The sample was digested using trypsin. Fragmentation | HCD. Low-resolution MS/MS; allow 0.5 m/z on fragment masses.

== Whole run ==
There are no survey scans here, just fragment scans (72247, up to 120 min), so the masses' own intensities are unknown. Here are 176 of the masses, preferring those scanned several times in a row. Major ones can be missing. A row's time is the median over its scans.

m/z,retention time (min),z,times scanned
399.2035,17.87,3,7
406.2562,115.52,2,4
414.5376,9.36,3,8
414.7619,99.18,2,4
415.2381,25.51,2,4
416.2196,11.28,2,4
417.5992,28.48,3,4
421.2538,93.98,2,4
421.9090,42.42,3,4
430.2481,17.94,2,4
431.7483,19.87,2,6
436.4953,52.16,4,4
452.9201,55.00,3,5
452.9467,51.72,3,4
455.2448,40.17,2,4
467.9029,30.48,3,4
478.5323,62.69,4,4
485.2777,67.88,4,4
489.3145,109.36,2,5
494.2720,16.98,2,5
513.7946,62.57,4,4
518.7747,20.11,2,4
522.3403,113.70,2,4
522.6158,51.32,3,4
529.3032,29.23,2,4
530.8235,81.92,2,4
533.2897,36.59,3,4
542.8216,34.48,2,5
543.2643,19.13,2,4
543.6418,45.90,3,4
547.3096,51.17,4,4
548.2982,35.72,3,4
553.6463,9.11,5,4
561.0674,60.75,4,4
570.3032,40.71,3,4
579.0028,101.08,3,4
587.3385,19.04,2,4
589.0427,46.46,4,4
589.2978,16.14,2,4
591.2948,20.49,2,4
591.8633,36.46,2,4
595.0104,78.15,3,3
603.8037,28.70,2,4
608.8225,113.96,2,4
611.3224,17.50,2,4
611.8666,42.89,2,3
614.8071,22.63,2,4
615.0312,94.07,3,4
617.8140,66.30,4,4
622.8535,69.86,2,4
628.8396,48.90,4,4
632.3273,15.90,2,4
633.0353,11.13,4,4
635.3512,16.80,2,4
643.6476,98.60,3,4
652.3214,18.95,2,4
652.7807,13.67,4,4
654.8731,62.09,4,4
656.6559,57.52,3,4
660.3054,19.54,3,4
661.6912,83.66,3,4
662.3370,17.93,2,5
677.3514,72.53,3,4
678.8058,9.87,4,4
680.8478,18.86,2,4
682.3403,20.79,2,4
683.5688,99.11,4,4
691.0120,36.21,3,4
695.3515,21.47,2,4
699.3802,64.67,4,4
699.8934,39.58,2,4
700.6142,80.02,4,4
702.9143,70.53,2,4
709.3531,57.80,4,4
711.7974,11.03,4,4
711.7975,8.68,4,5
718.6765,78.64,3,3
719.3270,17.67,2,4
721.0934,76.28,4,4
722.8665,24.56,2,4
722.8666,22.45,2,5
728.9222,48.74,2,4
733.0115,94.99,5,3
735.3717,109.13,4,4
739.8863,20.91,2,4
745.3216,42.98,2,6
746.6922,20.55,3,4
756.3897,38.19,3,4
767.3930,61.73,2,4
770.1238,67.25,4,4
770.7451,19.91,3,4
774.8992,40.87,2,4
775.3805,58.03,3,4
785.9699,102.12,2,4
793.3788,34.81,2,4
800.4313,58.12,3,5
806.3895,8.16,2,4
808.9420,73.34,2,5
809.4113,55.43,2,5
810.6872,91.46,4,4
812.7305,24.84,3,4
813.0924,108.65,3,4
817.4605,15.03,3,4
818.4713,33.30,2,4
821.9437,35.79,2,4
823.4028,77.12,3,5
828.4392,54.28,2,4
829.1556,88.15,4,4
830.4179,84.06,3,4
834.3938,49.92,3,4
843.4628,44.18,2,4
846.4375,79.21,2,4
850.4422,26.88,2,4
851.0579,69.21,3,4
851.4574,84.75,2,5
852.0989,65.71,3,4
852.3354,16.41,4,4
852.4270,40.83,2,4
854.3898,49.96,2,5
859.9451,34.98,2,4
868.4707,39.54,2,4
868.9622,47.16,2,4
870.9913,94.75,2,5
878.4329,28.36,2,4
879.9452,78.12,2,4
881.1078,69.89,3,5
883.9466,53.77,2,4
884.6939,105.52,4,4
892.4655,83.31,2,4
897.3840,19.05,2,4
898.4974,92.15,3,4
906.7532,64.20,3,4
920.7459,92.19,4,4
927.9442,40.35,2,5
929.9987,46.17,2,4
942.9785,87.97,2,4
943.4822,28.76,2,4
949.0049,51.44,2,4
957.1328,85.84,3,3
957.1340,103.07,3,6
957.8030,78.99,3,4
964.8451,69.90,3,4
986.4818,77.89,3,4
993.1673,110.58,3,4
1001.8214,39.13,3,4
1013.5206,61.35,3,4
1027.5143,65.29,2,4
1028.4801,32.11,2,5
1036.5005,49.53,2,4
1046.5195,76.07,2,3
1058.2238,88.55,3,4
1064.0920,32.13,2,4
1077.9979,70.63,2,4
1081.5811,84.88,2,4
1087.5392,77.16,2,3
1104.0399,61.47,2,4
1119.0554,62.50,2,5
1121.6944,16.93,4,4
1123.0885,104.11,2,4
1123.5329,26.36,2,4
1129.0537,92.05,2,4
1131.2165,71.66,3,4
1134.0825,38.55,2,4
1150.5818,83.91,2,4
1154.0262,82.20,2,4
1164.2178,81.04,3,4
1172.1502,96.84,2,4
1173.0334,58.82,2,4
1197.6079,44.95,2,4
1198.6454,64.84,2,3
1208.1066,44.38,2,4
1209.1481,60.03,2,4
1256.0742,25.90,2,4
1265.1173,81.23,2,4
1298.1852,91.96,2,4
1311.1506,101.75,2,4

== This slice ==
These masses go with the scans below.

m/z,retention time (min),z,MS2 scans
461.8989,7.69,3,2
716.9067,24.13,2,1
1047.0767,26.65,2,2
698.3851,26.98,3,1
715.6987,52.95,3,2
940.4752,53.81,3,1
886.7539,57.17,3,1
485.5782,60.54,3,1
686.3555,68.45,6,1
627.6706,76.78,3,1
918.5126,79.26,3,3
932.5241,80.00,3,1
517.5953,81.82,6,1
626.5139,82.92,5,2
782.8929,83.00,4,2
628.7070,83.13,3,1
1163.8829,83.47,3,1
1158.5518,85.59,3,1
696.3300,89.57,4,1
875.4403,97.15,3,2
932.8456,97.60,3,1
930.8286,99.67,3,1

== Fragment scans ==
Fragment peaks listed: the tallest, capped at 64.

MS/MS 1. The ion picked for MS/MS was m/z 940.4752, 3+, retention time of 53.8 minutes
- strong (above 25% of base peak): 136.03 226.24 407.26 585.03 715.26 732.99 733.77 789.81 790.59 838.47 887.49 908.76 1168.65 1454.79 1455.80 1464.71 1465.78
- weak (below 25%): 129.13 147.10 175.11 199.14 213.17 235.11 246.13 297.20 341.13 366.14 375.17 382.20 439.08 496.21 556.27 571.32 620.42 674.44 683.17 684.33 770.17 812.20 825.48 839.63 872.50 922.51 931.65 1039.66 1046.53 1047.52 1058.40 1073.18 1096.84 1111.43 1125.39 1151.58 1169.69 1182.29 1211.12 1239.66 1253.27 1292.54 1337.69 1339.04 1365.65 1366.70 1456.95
Fragment assignments: 147.10 [y1]; 375.17 [y3]; 887.49 [y7]; 1168.65 [y10]; 585.03 [y10^2+]; 1239.66 [y11]; 1464.71 [y14]; 732.99 [y14^2+]; 789.81 [y15^2+]; 674.44 [y20^3+]; 1039.66 [y21^2+]; 1096.84 [y23^2+]; 1125.39 [y24^2+]; 1182.29 [y26^2+]; 1211.12 [y27^2+]; 571.32 [b10]; 129.13 [y1-H2O]; 1151.58 [y10-NH3]; 382.20 [b7-H2O]; 439.08 [b8-H2O]; 496.21 [b9-H2O]; 1111.43 [b18-H2O]; 556.27 [b18-H2O^2+]; 620.42 [y11^2+ or y18-H2O^3+]; 1169.69 [y10 M+1]; 1465.78 [y14 M+1]
Candidate: GGGGGGGGGGGGGGGSVSLLPGAAPSPQRLDLDK - fairly high

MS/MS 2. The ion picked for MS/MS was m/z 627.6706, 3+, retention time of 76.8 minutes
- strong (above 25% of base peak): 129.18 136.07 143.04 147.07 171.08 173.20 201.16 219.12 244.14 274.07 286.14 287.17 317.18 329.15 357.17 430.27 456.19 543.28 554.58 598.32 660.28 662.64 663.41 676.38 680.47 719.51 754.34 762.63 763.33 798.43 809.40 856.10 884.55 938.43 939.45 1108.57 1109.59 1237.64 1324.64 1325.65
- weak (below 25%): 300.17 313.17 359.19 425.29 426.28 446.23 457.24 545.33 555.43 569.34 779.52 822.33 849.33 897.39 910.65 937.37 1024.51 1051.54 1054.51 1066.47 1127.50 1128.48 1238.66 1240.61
Fragment assignments: 147.07 [y1]; 317.18 [y3]; 430.27 [y4]; 543.28 [y5]; 680.47 [y6]; 809.40 [y7]; 938.43 [y8]; 1051.54 [y9]; 1108.57 [y10]; 554.58 [y10^2+]; 1237.64 [y11]; 1324.64 [y12]; 662.64 [y12^2+]; 719.51 [y13^2+]; 763.33 [y14^2+]; 798.43 [y15^2+]; 856.10 [y16^2+]; 884.55 [y17^2+]; 171.08 [b2]; 286.14 [b3]; 357.17 [b4]; 300.17 [y3-NH3]; 1054.51 [b11-H2O]; 143.04 [a2]; 939.45 [y8 M+1]; 1109.59 [y10 M+1]; 1238.66 [y11 M+1]; 1325.65 [y12 M+1]
Candidate: LGDASLSEGLEQ(+0.98)HLLGLK - high

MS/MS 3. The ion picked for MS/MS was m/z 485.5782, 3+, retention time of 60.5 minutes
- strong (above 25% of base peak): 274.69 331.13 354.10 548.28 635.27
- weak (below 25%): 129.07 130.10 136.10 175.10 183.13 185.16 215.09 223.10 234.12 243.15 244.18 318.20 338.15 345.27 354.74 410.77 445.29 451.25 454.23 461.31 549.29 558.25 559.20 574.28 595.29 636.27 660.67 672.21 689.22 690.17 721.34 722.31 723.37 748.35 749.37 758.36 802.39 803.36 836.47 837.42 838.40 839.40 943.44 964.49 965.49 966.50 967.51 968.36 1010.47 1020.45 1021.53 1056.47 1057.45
Fragment assignments: 175.10 [y1]; 338.15 [y2]; 451.25 [y3]; 548.28 [y4]; 274.69 [y4^2+]; 635.27 [y5]; 318.20 [y5^2+]; 748.35 [y6]; 1010.47 [y8]; 331.13 [b2]; 223.10 [b3^2+]; 354.10 [b5^2+]; 410.77 [b6^2+]; 454.23 [b7^2+]; 559.20 [b9^2+]; 574.28 [b4-H2O]; 689.22 [b5-H2O]; 345.27 [b5-H2O^2+]; 802.39 [b6-H2O]; 445.29 [b7-H2O^2+ or b3]; 136.10 [imm. Y]; 549.29 [y4 M+1]; 636.27 [y5 M+1]; 690.17 [b5-H2O M+1]; 749.37 [y6 M+1]
Candidate: (+43.01)-MRNFDLSPLYR - fairly high

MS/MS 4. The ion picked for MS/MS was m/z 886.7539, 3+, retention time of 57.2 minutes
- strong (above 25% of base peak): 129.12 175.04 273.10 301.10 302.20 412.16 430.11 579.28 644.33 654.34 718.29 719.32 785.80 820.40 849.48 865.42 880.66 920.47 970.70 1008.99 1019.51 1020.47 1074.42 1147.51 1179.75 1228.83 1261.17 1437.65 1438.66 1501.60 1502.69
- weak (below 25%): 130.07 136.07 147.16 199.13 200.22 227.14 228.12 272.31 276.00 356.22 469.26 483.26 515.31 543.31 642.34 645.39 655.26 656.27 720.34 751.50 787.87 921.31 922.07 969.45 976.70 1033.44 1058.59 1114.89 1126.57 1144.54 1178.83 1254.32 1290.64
Fragment assignments: 175.04 [y1]; 718.29 [y6]; 1074.42 [y9]; 1290.64 [y11]; 1502.69 [y13]; 820.40 [y14^2+]; 1008.99 [y17^2+]; 1058.59 [y18^2+]; 1114.89 [y19^2+]; 1179.75 [y20^2+]; 1261.17 [y21^2+]; 301.10 [b2]; 430.11 [b3]; 543.31 [b4]; 272.31 [b4^2+]; 642.34 [b5]; 920.47 [b7]; 579.28 [b9^2+]; 970.70 [b16^2+]; 785.80 [b20^3+]; 1144.54 [y10-NH3]; 412.16 [b3-H2O]; 273.10 [a2]; 1019.51 [b8 or b17^2+]; 880.66 [p-H2O^3+]; 136.07 [imm. Y]
Candidate: HYEIVFMVHPDQ(+0.98)SEQVPGM(+15.99)IER - medium; HYEIVFMVHPDQSEQ(+0.98)VPGM(+15.99)IER - very low; HYEIVFMVHPDQ(+0.98)SEQVP(+15.99)GMIER - very low
The site of the modification is ambiguous.

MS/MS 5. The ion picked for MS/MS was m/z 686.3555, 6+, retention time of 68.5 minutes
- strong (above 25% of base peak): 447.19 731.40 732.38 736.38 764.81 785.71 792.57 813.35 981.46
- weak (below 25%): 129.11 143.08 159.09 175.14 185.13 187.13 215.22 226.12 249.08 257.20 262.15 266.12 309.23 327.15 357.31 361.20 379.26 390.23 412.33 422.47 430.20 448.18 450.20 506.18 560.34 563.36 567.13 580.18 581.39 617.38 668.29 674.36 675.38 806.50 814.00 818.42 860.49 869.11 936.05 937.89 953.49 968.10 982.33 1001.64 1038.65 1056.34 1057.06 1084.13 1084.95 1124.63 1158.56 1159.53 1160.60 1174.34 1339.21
Fragment assignments: 175.14 [y1]; 262.15 [y2]; 390.23 [y3]; 447.19 [y4]; 560.34 [y5]; 617.38 [y6]; 309.23 [y6^2+]; 674.36 [y7]; 731.40 [y8]; 736.38 [y21^3+]; 266.12 [b2]; 379.26 [b3]; 450.20 [b4]; 563.36 [b5]; 860.49 [b15^2+]; 785.71 [b20^3+]; 981.46 [b25^3+]; 1056.34 [b27^3+]; 430.20 [y4-NH3]; 249.08 [b2-NH3]; 818.42 [b8-H2O]; 953.49 [b16^2+ or y26-H2O^3+]; 159.09 [imm. W]; 448.18 [y4 M+1]; 732.38 [y8 M+1]
Candidate: HQLALTGDEDRLQLEWHQALLRGEMPQTIGGGIGQSR isolated at M+2 - fairly high

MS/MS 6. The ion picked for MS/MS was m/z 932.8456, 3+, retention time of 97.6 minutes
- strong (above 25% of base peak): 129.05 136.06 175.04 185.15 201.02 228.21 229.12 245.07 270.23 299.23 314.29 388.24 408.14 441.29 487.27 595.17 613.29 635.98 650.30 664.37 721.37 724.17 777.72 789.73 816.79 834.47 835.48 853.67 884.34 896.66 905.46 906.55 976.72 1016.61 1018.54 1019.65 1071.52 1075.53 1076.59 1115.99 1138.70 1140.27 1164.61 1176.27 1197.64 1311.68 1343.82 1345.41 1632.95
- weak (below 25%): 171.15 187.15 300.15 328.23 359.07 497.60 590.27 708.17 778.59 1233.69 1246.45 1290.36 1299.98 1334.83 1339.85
Fragment assignments: 175.04 [y1]; 388.24 [y4]; 487.27 [y5]; 650.30 [y6]; 721.37 [y7]; 834.47 [y8]; 905.46 [y9]; 1018.54 [y10]; 1075.53 [y11]; 1632.95 [y17]; 816.79 [y17^2+]; 441.29 [b4]; 595.17 [b6]; 1164.61 [b11]; 129.05 [a2]; 1233.69 [a12]; 1311.68 [b27^2+ or y26-H2O^2+]; 136.06 [imm. Y]; 835.48 [y8 M+1]; 906.55 [y9 M+1]; 1019.65 [y10 M+1]
Candidate: GVLK(+43.01)PGVELVEPTSGNTGIALAYVAAAR - fairly high

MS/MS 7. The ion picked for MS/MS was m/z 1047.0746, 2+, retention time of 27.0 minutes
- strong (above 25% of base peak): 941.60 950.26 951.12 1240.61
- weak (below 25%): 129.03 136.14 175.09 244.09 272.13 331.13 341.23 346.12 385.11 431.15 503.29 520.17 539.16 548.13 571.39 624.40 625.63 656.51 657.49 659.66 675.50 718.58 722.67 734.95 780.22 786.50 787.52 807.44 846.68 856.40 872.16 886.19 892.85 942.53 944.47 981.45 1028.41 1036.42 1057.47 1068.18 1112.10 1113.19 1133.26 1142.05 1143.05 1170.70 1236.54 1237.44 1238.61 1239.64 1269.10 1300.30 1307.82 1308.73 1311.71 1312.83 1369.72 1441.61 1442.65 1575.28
Fragment assignments: 175.09 [y1]; 807.44 [y7]; 944.47 [y8]; 1057.47 [y9]; 1170.70 [y10]; 1307.82 [y11]; 520.17 [b5]; 1036.42 [b9]; 136.14 [imm. Y]; 1308.73 [y11 M+1]
Candidate: LSGVYEHHILHPHALLTR - fairly high

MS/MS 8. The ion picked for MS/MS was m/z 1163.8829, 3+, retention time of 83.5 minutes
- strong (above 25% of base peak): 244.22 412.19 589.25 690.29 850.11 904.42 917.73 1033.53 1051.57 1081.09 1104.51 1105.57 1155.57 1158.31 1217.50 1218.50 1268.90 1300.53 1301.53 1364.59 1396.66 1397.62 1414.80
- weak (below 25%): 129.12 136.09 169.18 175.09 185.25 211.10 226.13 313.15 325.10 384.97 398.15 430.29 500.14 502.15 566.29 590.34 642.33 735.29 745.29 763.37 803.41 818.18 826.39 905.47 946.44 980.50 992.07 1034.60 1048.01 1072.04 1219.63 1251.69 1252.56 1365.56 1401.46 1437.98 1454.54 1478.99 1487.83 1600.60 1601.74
Fragment assignments: 175.09 [y1]; 502.15 [y4]; 589.25 [y5]; 690.29 [y6]; 803.41 [y7]; 904.42 [y8]; 1033.53 [y9]; 1104.51 [y10]; 1217.50 [y11]; 1048.01 [y20^2+]; 1300.53 [y24^2+]; 1364.59 [y25^2+]; 992.07 [y27^3+]; 763.37 [b8]; 1396.66 [b13]; 1600.60 [b15]; 398.15 [b5-H2O]; 745.29 [b8-H2O]; 735.29 [a8]; 136.09 [imm. Y]; 590.34 [y5 M+1]; 905.47 [y8 M+1]; 1034.60 [y9 M+1]; 1105.57 [y10 M+1]; 1218.50 [y11 M+1]; 1601.74 [b15 M+1]
Candidate: GGGDETFVQGRYEGFGPNGSM(+15.99)IIAETLTSNVNR - fairly high

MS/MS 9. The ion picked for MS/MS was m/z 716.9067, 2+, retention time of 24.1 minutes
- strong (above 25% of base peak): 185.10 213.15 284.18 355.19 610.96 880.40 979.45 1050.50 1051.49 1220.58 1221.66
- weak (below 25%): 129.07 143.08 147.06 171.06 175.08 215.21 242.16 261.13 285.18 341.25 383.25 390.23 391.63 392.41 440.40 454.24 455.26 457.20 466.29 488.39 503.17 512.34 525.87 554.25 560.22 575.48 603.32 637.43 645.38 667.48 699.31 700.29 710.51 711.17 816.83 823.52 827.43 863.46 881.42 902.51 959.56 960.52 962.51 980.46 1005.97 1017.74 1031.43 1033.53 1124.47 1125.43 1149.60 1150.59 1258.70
Fragment assignments: 175.08 [y1]; 466.29 [y3]; 603.32 [y4]; 880.40 [y6]; 979.45 [y7]; 1050.50 [y8]; 525.87 [y8^2+]; 1149.60 [y9]; 575.48 [y9^2+]; 1220.58 [y10]; 610.96 [y10^2+]; 667.48 [y11^2+]; 213.15 [b2]; 284.18 [b3]; 383.25 [b4]; 454.24 [b5]; 1258.70 [b11]; 699.31 [y5-H2O]; 863.46 [y6-NH3]; 962.51 [y7-NH3]; 1033.53 [y8-NH3]; 185.10 [a2]; 355.19 [a4]; 881.42 [y6 M+1]; 980.46 [y7 M+1]; 1051.49 [y8 M+1]; 1150.59 [y9 M+1]; 1221.66 [y10 M+1]
Candidate: VLAVAVYNHYKR - high

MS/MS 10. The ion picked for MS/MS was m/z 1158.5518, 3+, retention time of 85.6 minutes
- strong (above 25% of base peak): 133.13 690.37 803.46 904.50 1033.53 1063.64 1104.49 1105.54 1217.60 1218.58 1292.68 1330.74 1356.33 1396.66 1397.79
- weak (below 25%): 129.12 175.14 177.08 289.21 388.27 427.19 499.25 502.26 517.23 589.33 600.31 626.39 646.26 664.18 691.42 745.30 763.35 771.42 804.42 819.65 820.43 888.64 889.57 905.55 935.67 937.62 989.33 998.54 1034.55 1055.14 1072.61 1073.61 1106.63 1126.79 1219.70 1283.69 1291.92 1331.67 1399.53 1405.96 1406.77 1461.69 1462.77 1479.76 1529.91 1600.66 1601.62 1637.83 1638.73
Against scan 8, this peptide measures about 15.99 Da lighter. Shared peaks include that scan's y1, y4, y5, y6, y7, y8, y9 and y11. Shifted by that mass, divided by the ion's charge: that scan's y25^2+ to 1356.33.
Fragment assignments: 175.14 [y1]; 289.21 [y2]; 388.27 [y3]; 502.26 [y4]; 589.33 [y5]; 690.37 [y6]; 803.46 [y7]; 904.50 [y8]; 1033.53 [y9]; 1217.60 [y11]; 1330.74 [y12]; 1461.69 [y13]; 937.62 [y18^2+]; 1356.33 [y25^2+]; 1405.96 [y26^2+]; 1529.91 [y28^2+]; 517.23 [b6]; 664.18 [b7]; 763.35 [b8]; 1396.66 [b13]; 1600.66 [b15]; 1072.61 [b21^2+]; 499.25 [b6-H2O]; 646.26 [b7-H2O]; 745.30 [b8-H2O]; 1063.64 [b21-H2O^2+ or y29^3+]; 1104.49 [b11 or y10]; 691.42 [y6 M+1]; 804.42 [y7 M+1]; 905.55 [y8 M+1]; 1034.55 [y9 M+1]; 1218.58 [y11 M+1]; 1331.67 [y12 M+1]; 1462.77 [y13 M+1]; 1601.62 [b15 M+1]
Candidate: GGGDETFVQGRYEGFGPNGSMIIAETLTSNVNR - high

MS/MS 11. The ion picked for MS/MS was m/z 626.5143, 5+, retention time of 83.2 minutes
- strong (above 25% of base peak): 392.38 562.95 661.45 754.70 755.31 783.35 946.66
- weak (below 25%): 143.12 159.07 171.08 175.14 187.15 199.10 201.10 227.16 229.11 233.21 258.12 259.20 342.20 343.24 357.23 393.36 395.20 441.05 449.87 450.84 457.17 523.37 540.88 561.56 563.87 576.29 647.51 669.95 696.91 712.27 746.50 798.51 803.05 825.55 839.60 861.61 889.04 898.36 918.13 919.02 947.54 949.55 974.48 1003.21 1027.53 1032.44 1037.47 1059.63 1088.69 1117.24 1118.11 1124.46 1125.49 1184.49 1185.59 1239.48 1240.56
Fragment assignments: 175.14 [y1]; 395.20 [y3]; 523.37 [y4]; 783.35 [y6]; 392.38 [y6^2+]; 898.36 [y7]; 449.87 [y7^2+]; 1027.53 [y8]; 1124.46 [y9]; 562.95 [y9^2+]; 1239.48 [y10]; 669.95 [y11^2+]; 798.51 [y13^2+]; 171.08 [b2]; 576.29 [b10^2+]; 803.05 [b14^2+]; 1003.21 [b17^2+]; 143.12 [a2]; 839.60 [y20^3+ or y14-NH3^2+]; 159.07 [imm. W]; 1125.49 [y9 M+1]; 1240.56 [y10 M+1]
Candidate: IGLAEEIRHMFHVAWVDPEDPYKGYK(+27.99) - medium

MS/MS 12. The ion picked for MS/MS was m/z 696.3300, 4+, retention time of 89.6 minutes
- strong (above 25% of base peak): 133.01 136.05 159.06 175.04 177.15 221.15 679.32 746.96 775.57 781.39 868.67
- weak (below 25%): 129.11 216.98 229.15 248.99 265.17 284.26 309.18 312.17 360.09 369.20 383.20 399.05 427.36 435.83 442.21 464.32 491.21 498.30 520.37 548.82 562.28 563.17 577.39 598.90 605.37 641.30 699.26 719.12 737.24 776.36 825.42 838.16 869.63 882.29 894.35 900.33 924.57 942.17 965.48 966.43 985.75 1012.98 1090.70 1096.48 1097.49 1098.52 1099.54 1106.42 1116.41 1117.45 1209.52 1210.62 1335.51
Fragment assignments: 175.04 [y1]; 312.17 [y2]; 383.20 [y3]; 520.37 [y4]; 781.39 [y6]; 894.35 [y7]; 965.48 [y8]; 1096.48 [y9]; 548.82 [y9^2+]; 1209.52 [y10]; 605.37 [y10^2+]; 746.96 [y13^2+]; 498.30 [y13^3+]; 775.57 [y14^2+]; 825.42 [y15^2+]; 868.67 [y16^2+]; 942.17 [y17^2+]; 737.24 [b6]; 900.33 [b7]; 360.09 [b3-H2O]; 491.21 [b4-H2O]; 882.29 [b7-H2O]; 1116.41 [b9-H2O]; 1117.45 [b9-NH3]; 248.99 [a2]; 1106.42 [a9]; 136.05 [imm. Y]; 1210.62 [y10 M+1]
Candidate: EFTMNNYFSVGPDALMALNFHAHR - high

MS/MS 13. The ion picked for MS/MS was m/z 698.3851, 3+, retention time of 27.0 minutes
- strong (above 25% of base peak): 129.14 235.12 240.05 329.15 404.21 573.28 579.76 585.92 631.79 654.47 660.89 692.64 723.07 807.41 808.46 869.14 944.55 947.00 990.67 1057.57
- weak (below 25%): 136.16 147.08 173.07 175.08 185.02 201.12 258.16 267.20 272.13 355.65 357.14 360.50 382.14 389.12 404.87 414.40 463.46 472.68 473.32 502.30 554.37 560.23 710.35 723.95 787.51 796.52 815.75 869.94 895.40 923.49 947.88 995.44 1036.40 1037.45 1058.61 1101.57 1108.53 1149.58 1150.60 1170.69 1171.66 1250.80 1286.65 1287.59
The same neutral mass as scan 7, at another charge and at about the same time. Recurring here: scan 7's b9, y1, y7, y8, y9 and y10.
Fragment assignments: 175.08 [y1]; 389.12 [y3]; 502.30 [y4]; 573.28 [y5]; 710.35 [y6]; 355.65 [y6^2+]; 807.41 [y7]; 404.21 [y7^2+]; 944.55 [y8]; 1057.57 [y9]; 1170.69 [y10]; 585.92 [y10^2+]; 654.47 [y11^2+]; 723.07 [y12^2+]; 869.14 [y14^2+]; 579.76 [y14^3+]; 947.00 [y16^2+]; 631.79 [y16^3+]; 990.67 [y17^2+]; 660.89 [y17^3+]; 201.12 [b2]; 258.16 [b3]; 357.14 [b4]; 923.49 [b8]; 1036.40 [b9]; 1149.58 [b10]; 1286.65 [b11]; 796.52 [b14^2+]; 240.05 [b3-H2O]; 173.07 [a2]; 329.15 [a4]; 895.40 [a8]; 787.51 [y13^2+ or b14-H2O^2+]; 136.16 [imm. Y]; 808.46 [y7 M+1]; 1037.45 [b9 M+1]; 1058.61 [y9 M+1]; 1150.60 [b10 M+1]; 1171.66 [y10 M+1]; 1287.59 [b11 M+1]
Candidate: LSGVYEHHILHPHALLTR - high

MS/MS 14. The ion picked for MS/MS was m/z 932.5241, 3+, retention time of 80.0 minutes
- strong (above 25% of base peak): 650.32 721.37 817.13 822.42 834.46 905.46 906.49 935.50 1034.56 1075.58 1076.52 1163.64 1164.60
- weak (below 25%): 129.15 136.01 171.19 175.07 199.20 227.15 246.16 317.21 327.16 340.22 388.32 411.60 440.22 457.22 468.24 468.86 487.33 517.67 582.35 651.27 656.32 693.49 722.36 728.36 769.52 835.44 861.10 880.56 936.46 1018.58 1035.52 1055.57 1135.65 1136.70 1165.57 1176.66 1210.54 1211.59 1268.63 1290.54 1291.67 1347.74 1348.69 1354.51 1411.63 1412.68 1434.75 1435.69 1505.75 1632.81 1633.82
Fragment assignments: -
Candidate: no confident match

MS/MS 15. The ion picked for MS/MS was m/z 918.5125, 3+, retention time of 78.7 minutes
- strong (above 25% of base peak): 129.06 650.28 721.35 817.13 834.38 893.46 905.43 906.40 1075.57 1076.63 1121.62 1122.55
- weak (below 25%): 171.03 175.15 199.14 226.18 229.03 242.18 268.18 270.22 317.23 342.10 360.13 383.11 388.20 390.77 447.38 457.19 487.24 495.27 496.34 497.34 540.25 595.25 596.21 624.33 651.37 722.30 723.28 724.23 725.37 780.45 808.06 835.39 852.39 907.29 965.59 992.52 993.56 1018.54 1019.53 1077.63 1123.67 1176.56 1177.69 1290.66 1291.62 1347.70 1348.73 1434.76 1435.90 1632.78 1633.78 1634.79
Against scan 6, this peptide measures about 43.00 Da lighter. Recurring here: scan 6's y6, y7, y8, y9, y10, y11, y17 and y17^2+. Moved by the same mass: that scan's b11 to 1121.62.
Fragment assignments: 175.15 [y1]; 317.23 [y3]; 388.20 [y4]; 487.24 [y5]; 650.28 [y6]; 721.35 [y7]; 834.38 [y8]; 905.43 [y9]; 1018.54 [y10]; 1075.57 [y11]; 1176.56 [y12]; 1290.66 [y13]; 1347.70 [y14]; 1434.76 [y15]; 1632.78 [y17]; 817.13 [y17^2+]; 270.22 [b3]; 495.27 [b5]; 780.45 [b8]; 390.77 [b8^2+]; 893.46 [b9]; 447.38 [b9^2+]; 992.52 [b10]; 1121.62 [b11]; 229.03 [y2-NH3]; 808.06 [y17-H2O^2+]; 129.06 [a2]; 242.18 [a3]; 722.30 [y7 M+1]; 835.39 [y8 M+1]; 906.40 [y9 M+1]; 993.56 [b10 M+1]; 1019.53 [y10 M+1]; 1076.63 [y11 M+1]; 1122.55 [b11 M+1]; 1177.69 [y12 M+1]; 1291.62 [y13 M+1]; 1435.90 [y15 M+1]; 1633.78 [y17 M+1]
Candidate: GVLKPGVELVEPTSGNTGIALAYVAAAR - high

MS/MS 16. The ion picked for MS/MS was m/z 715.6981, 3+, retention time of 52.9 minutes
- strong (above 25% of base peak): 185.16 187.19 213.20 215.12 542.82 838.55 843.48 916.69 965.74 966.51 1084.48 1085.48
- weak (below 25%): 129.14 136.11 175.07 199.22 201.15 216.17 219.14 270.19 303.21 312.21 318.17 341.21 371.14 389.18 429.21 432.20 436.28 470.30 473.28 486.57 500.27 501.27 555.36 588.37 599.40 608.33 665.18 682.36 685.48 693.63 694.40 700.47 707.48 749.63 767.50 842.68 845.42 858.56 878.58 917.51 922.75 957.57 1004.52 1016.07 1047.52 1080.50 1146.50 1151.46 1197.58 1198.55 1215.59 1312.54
Fragment assignments: 175.07 [y1]; 303.21 [y2]; 432.20 [y3]; 682.36 [y5]; 845.42 [y6]; 1084.48 [y9]; 542.82 [y9^2+]; 1197.58 [y10]; 599.40 [y10^2+]; 1312.54 [y11]; 707.48 [y12^2+]; 922.75 [y16^2+]; 965.74 [y17^2+]; 215.12 [b2]; 389.18 [b4]; 371.14 [b4-H2O]; 187.19 [a2]; 136.11 [imm. Y]; 1085.48 [y9 M+1]; 1198.55 [y10 M+1]
Candidate: TISSLETTDLPAAYHIEQR - high

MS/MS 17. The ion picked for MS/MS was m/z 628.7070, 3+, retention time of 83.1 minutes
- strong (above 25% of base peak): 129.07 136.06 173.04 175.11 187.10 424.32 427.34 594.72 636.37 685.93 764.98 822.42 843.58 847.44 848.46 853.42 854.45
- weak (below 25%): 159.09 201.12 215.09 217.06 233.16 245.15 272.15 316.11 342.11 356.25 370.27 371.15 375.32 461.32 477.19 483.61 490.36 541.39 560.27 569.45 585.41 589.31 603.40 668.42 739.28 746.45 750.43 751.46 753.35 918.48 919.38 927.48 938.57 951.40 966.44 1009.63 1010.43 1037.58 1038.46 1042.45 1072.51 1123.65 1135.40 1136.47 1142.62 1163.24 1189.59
Fragment assignments: 175.11 [y1]; 490.36 [y4]; 603.40 [y5]; 750.43 [y6]; 847.44 [y7]; 424.32 [y7^2+]; 918.48 [y8]; 751.46 [y14^2+]; 569.45 [b5]; 370.27 [b7^2+]; 853.42 [b8]; 427.34 [b8^2+]; 966.44 [b9]; 483.61 [b9^2+]; 1037.58 [b10]; 739.28 [b7 or b14-H2O^2+]; 848.46 [y7 M+1]; 854.45 [b8 M+1]; 919.38 [y8 M+1]; 1038.46 [b10 M+1]
Candidate: LLRDAGLNIAPFITLTR - high

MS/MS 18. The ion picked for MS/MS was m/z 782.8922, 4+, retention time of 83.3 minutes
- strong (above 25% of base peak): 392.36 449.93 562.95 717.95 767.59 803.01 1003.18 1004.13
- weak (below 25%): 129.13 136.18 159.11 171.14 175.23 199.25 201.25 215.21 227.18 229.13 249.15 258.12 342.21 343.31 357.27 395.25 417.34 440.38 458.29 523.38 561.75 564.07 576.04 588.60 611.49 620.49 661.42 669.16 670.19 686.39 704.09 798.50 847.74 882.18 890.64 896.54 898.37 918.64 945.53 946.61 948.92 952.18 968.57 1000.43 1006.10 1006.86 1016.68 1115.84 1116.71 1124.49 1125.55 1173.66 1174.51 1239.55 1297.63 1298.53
Fragment assignments: 523.38 [y4]; 686.39 [y5]; 392.36 [y6^2+]; 898.37 [y7]; 449.93 [y7^2+]; 1124.49 [y9]; 562.95 [y9^2+]; 1239.55 [y10]; 620.49 [y10^2+]; 798.50 [y13^2+]; 847.74 [y14^2+]; 704.09 [y17^3+]; 1006.10 [y25^3+]; 171.14 [b2]; 576.04 [b10^2+]; 1297.63 [b11]; 717.95 [b12^2+]; 767.59 [b13^2+]; 803.01 [b14^2+]; 945.53 [b16^2+]; 1003.18 [b17^2+]; 1173.66 [b20^2+]; 129.13 [y1-H2O]; 669.16 [b17^3+ or y5-NH3]; 136.18 [imm. Y]; 159.11 [imm. W]; 1125.55 [y9 M+1]; 1298.53 [b11 M+1]
Candidate: IGLAEEIRHMFHVAWVDPEDPYK(+27.99)GYK - very low; IGLAEEIRHMFHVAWVDPEDPYKGYK(+27.99) - very low
The site of the modification is ambiguous.

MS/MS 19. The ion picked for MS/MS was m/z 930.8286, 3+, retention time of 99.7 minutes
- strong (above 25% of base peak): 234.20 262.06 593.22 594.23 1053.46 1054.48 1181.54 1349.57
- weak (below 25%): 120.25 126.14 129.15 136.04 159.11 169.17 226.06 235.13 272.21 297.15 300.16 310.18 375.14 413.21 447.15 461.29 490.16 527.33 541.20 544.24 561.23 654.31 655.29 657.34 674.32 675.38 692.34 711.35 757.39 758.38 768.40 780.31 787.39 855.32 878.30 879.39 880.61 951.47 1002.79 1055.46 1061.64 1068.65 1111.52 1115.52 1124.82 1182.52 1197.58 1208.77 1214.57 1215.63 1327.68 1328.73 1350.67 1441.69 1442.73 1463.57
Fragment assignments: 310.18 [y2]; 593.22 [y5]; 297.15 [y5^2+]; 692.34 [y6]; 855.32 [y7]; 1053.46 [y9]; 527.33 [y9^2+]; 1181.54 [y11]; 1349.57 [y13]; 675.38 [y13^2+]; 1463.57 [y14]; 1002.79 [y18^2+]; 1115.52 [y20^2+]; 1208.77 [y22^2+]; 262.06 [b2]; 375.14 [b3]; 490.16 [b4]; 561.23 [b5]; 674.32 [b6]; 787.39 [b7]; 1214.57 [b10]; 1327.68 [b11]; 1441.69 [b12]; 544.24 [b5-NH3]; 657.34 [b6-NH3]; 1197.58 [b10-NH3]; 234.20 [a2]; 136.04 [imm. Y]; 594.23 [y5 M+1]; 1054.48 [y9 M+1]; 1182.52 [y11 M+1]; 1215.63 [b10 M+1]; 1328.73 [b11 M+1]; 1350.67 [y13 M+1]; 1442.73 [b12 M+1]
Candidate: NFIDAIIKEK(+42.01)INPAGAPTYVPGEYK - fairly high

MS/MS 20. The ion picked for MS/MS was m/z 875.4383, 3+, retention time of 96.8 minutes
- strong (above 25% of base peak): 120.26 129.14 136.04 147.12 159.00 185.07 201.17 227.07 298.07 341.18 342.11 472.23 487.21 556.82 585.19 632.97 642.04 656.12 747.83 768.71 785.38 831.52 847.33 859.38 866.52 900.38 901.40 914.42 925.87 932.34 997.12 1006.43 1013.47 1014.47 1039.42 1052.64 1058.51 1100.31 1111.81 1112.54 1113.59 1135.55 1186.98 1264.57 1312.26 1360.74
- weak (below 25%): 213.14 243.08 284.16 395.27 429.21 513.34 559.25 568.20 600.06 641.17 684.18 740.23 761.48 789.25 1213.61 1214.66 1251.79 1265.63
Fragment assignments: 147.12 [y1]; 284.16 [y2]; 341.18 [y3]; 472.23 [y4]; 585.19 [y5]; 785.38 [y7]; 900.38 [y8]; 1013.47 [y9]; 1112.54 [y10]; 556.82 [y10^2+]; 1213.61 [y11]; 1360.74 [y12]; 136.04 [b2^2+]; 513.34 [b4]; 641.17 [b5]; 859.38 [b7]; 1006.43 [b8]; 1135.55 [b9]; 1264.57 [b10]; 632.97 [b10^2+]; 129.14 [y1-H2O]; 747.83 [b12-H2O^2+]; 568.20 [y5-NH3 or b9^2+]; 901.40 [y8 M+1]; 1014.47 [y9 M+1]; 1113.59 [y10 M+1]; 1214.66 [y11 M+1]; 1265.63 [b10 M+1]
Candidate: LRQDQFAFEEFTVLDTVIMGHK - fairly high

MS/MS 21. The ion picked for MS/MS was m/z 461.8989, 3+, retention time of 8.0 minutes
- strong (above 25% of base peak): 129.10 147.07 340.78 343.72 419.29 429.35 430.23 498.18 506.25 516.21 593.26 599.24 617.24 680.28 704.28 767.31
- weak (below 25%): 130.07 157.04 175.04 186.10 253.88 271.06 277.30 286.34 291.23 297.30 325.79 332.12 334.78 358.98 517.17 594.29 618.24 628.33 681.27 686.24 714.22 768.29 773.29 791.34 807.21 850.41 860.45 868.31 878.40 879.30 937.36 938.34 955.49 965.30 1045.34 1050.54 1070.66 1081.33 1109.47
Fragment assignments: 147.07 [y1]; 332.12 [y3]; 419.29 [y4]; 506.25 [y5]; 253.88 [y5^2+]; 593.26 [y6]; 297.30 [y6^2+]; 680.28 [y7]; 340.78 [y7^2+]; 767.31 [y8]; 868.31 [y9]; 955.49 [y10]; 271.06 [b2]; 429.35 [b4]; 516.21 [b5]; 617.24 [b6]; 704.28 [b7]; 791.34 [b8]; 878.40 [b9]; 965.30 [b10]; 1109.47 [b12]; 129.10 [y1-H2O]; 850.41 [y9-H2O]; 599.24 [b6-H2O]; 686.24 [b7-H2O]; 343.72 [b7-H2O^2+]; 773.29 [b8-H2O]; 860.45 [b9-H2O]; 430.23 [b4 M+1]; 517.17 [b5 M+1]; 594.29 [y6 M+1]; 618.24 [b6 M+1]; 681.27 [y7 M+1]; 768.29 [y8 M+1]
Candidate: NRTGSTSSSSSGKK - fairly high; RNTGSTSSSSSGKK - very low
These differ by one swap of neighbours.

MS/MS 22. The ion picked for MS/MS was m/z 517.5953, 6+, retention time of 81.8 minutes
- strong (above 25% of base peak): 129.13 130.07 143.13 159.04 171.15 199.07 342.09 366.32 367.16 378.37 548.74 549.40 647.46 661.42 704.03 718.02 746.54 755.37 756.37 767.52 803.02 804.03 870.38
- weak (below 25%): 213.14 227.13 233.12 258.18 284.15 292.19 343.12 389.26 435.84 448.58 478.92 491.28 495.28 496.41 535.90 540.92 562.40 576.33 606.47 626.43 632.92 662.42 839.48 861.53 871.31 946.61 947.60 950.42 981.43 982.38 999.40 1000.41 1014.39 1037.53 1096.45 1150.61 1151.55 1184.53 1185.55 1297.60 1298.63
Fragment assignments: 495.28 [y4]; 755.37 [y6]; 378.37 [y6^2+]; 870.38 [y7]; 435.84 [y7^2+]; 999.40 [y8]; 1096.45 [y9]; 548.74 [y9^2+]; 606.47 [y10^2+]; 171.15 [b2]; 284.15 [b3]; 1150.61 [b10]; 1297.60 [b11]; 718.02 [b12^2+]; 767.52 [b13^2+]; 803.02 [b14^2+]; 535.90 [b14^3+]; 129.13 [y1-H2O]; 130.07 [y1-NH3]; 292.19 [y2-H2O]; 981.43 [y8-H2O]; 143.13 [a2]; 159.04 [imm. W]; 756.37 [y6 M+1]; 871.31 [y7 M+1]; 1000.41 [y8 M+1]; 1298.63 [b11 M+1]
Candidate: IGLAEEIRHMFHVAWVDPEDPYKGYK - high

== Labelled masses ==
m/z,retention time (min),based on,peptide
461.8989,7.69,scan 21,NRTGSTSSSSSGKK
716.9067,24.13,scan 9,VLAVAVYNHYKR
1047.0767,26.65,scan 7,LSGVYEHHILHPHALLTR
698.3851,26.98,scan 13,LSGVYEHHILHPHALLTR
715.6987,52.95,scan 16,TISSLETTDLPAAYHIEQR
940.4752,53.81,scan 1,GGGGGGGGGGGGGGGSVSLLPGAAPSPQRLDLDK
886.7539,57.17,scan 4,HYEIVFMVHPDQ(+0.98)SEQVPGM(+15.99)IER (site uncertain)
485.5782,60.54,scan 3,(+43.01)-MRNFDLSPLYR
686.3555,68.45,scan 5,HQLALTGDEDRLQLEWHQALLRGEMPQTIGGGIGQSR isolated at M+2
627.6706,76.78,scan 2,LGDASLSEGLEQ(+0.98)HLLGLK
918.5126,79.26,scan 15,GVLKPGVELVEPTSGNTGIALAYVAAAR
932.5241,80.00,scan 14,unknown
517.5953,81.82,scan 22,IGLAEEIRHMFHVAWVDPEDPYKGYK
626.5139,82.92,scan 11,IGLAEEIRHMFHVAWVDPEDPYKGYK(+27.99) (uncertain)
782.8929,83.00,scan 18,IGLAEEIRHMFHVAWVDPEDPYK(+27.99)GYK (only a guess)
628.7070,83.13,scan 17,LLRDAGLNIAPFITLTR
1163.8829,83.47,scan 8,GGGDETFVQGRYEGFGPNGSM(+15.99)IIAETLTSNVNR
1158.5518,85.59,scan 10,GGGDETFVQGRYEGFGPNGSMIIAETLTSNVNR
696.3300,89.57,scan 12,EFTMNNYFSVGPDALMALNFHAHR
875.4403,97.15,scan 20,LRQDQFAFEEFTVLDTVIMGHK
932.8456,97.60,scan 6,GVLK(+43.01)PGVELVEPTSGNTGIALAYVAAAR
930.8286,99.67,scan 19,NFIDAIIKEK(+42.01)INPAGAPTYVPGEYK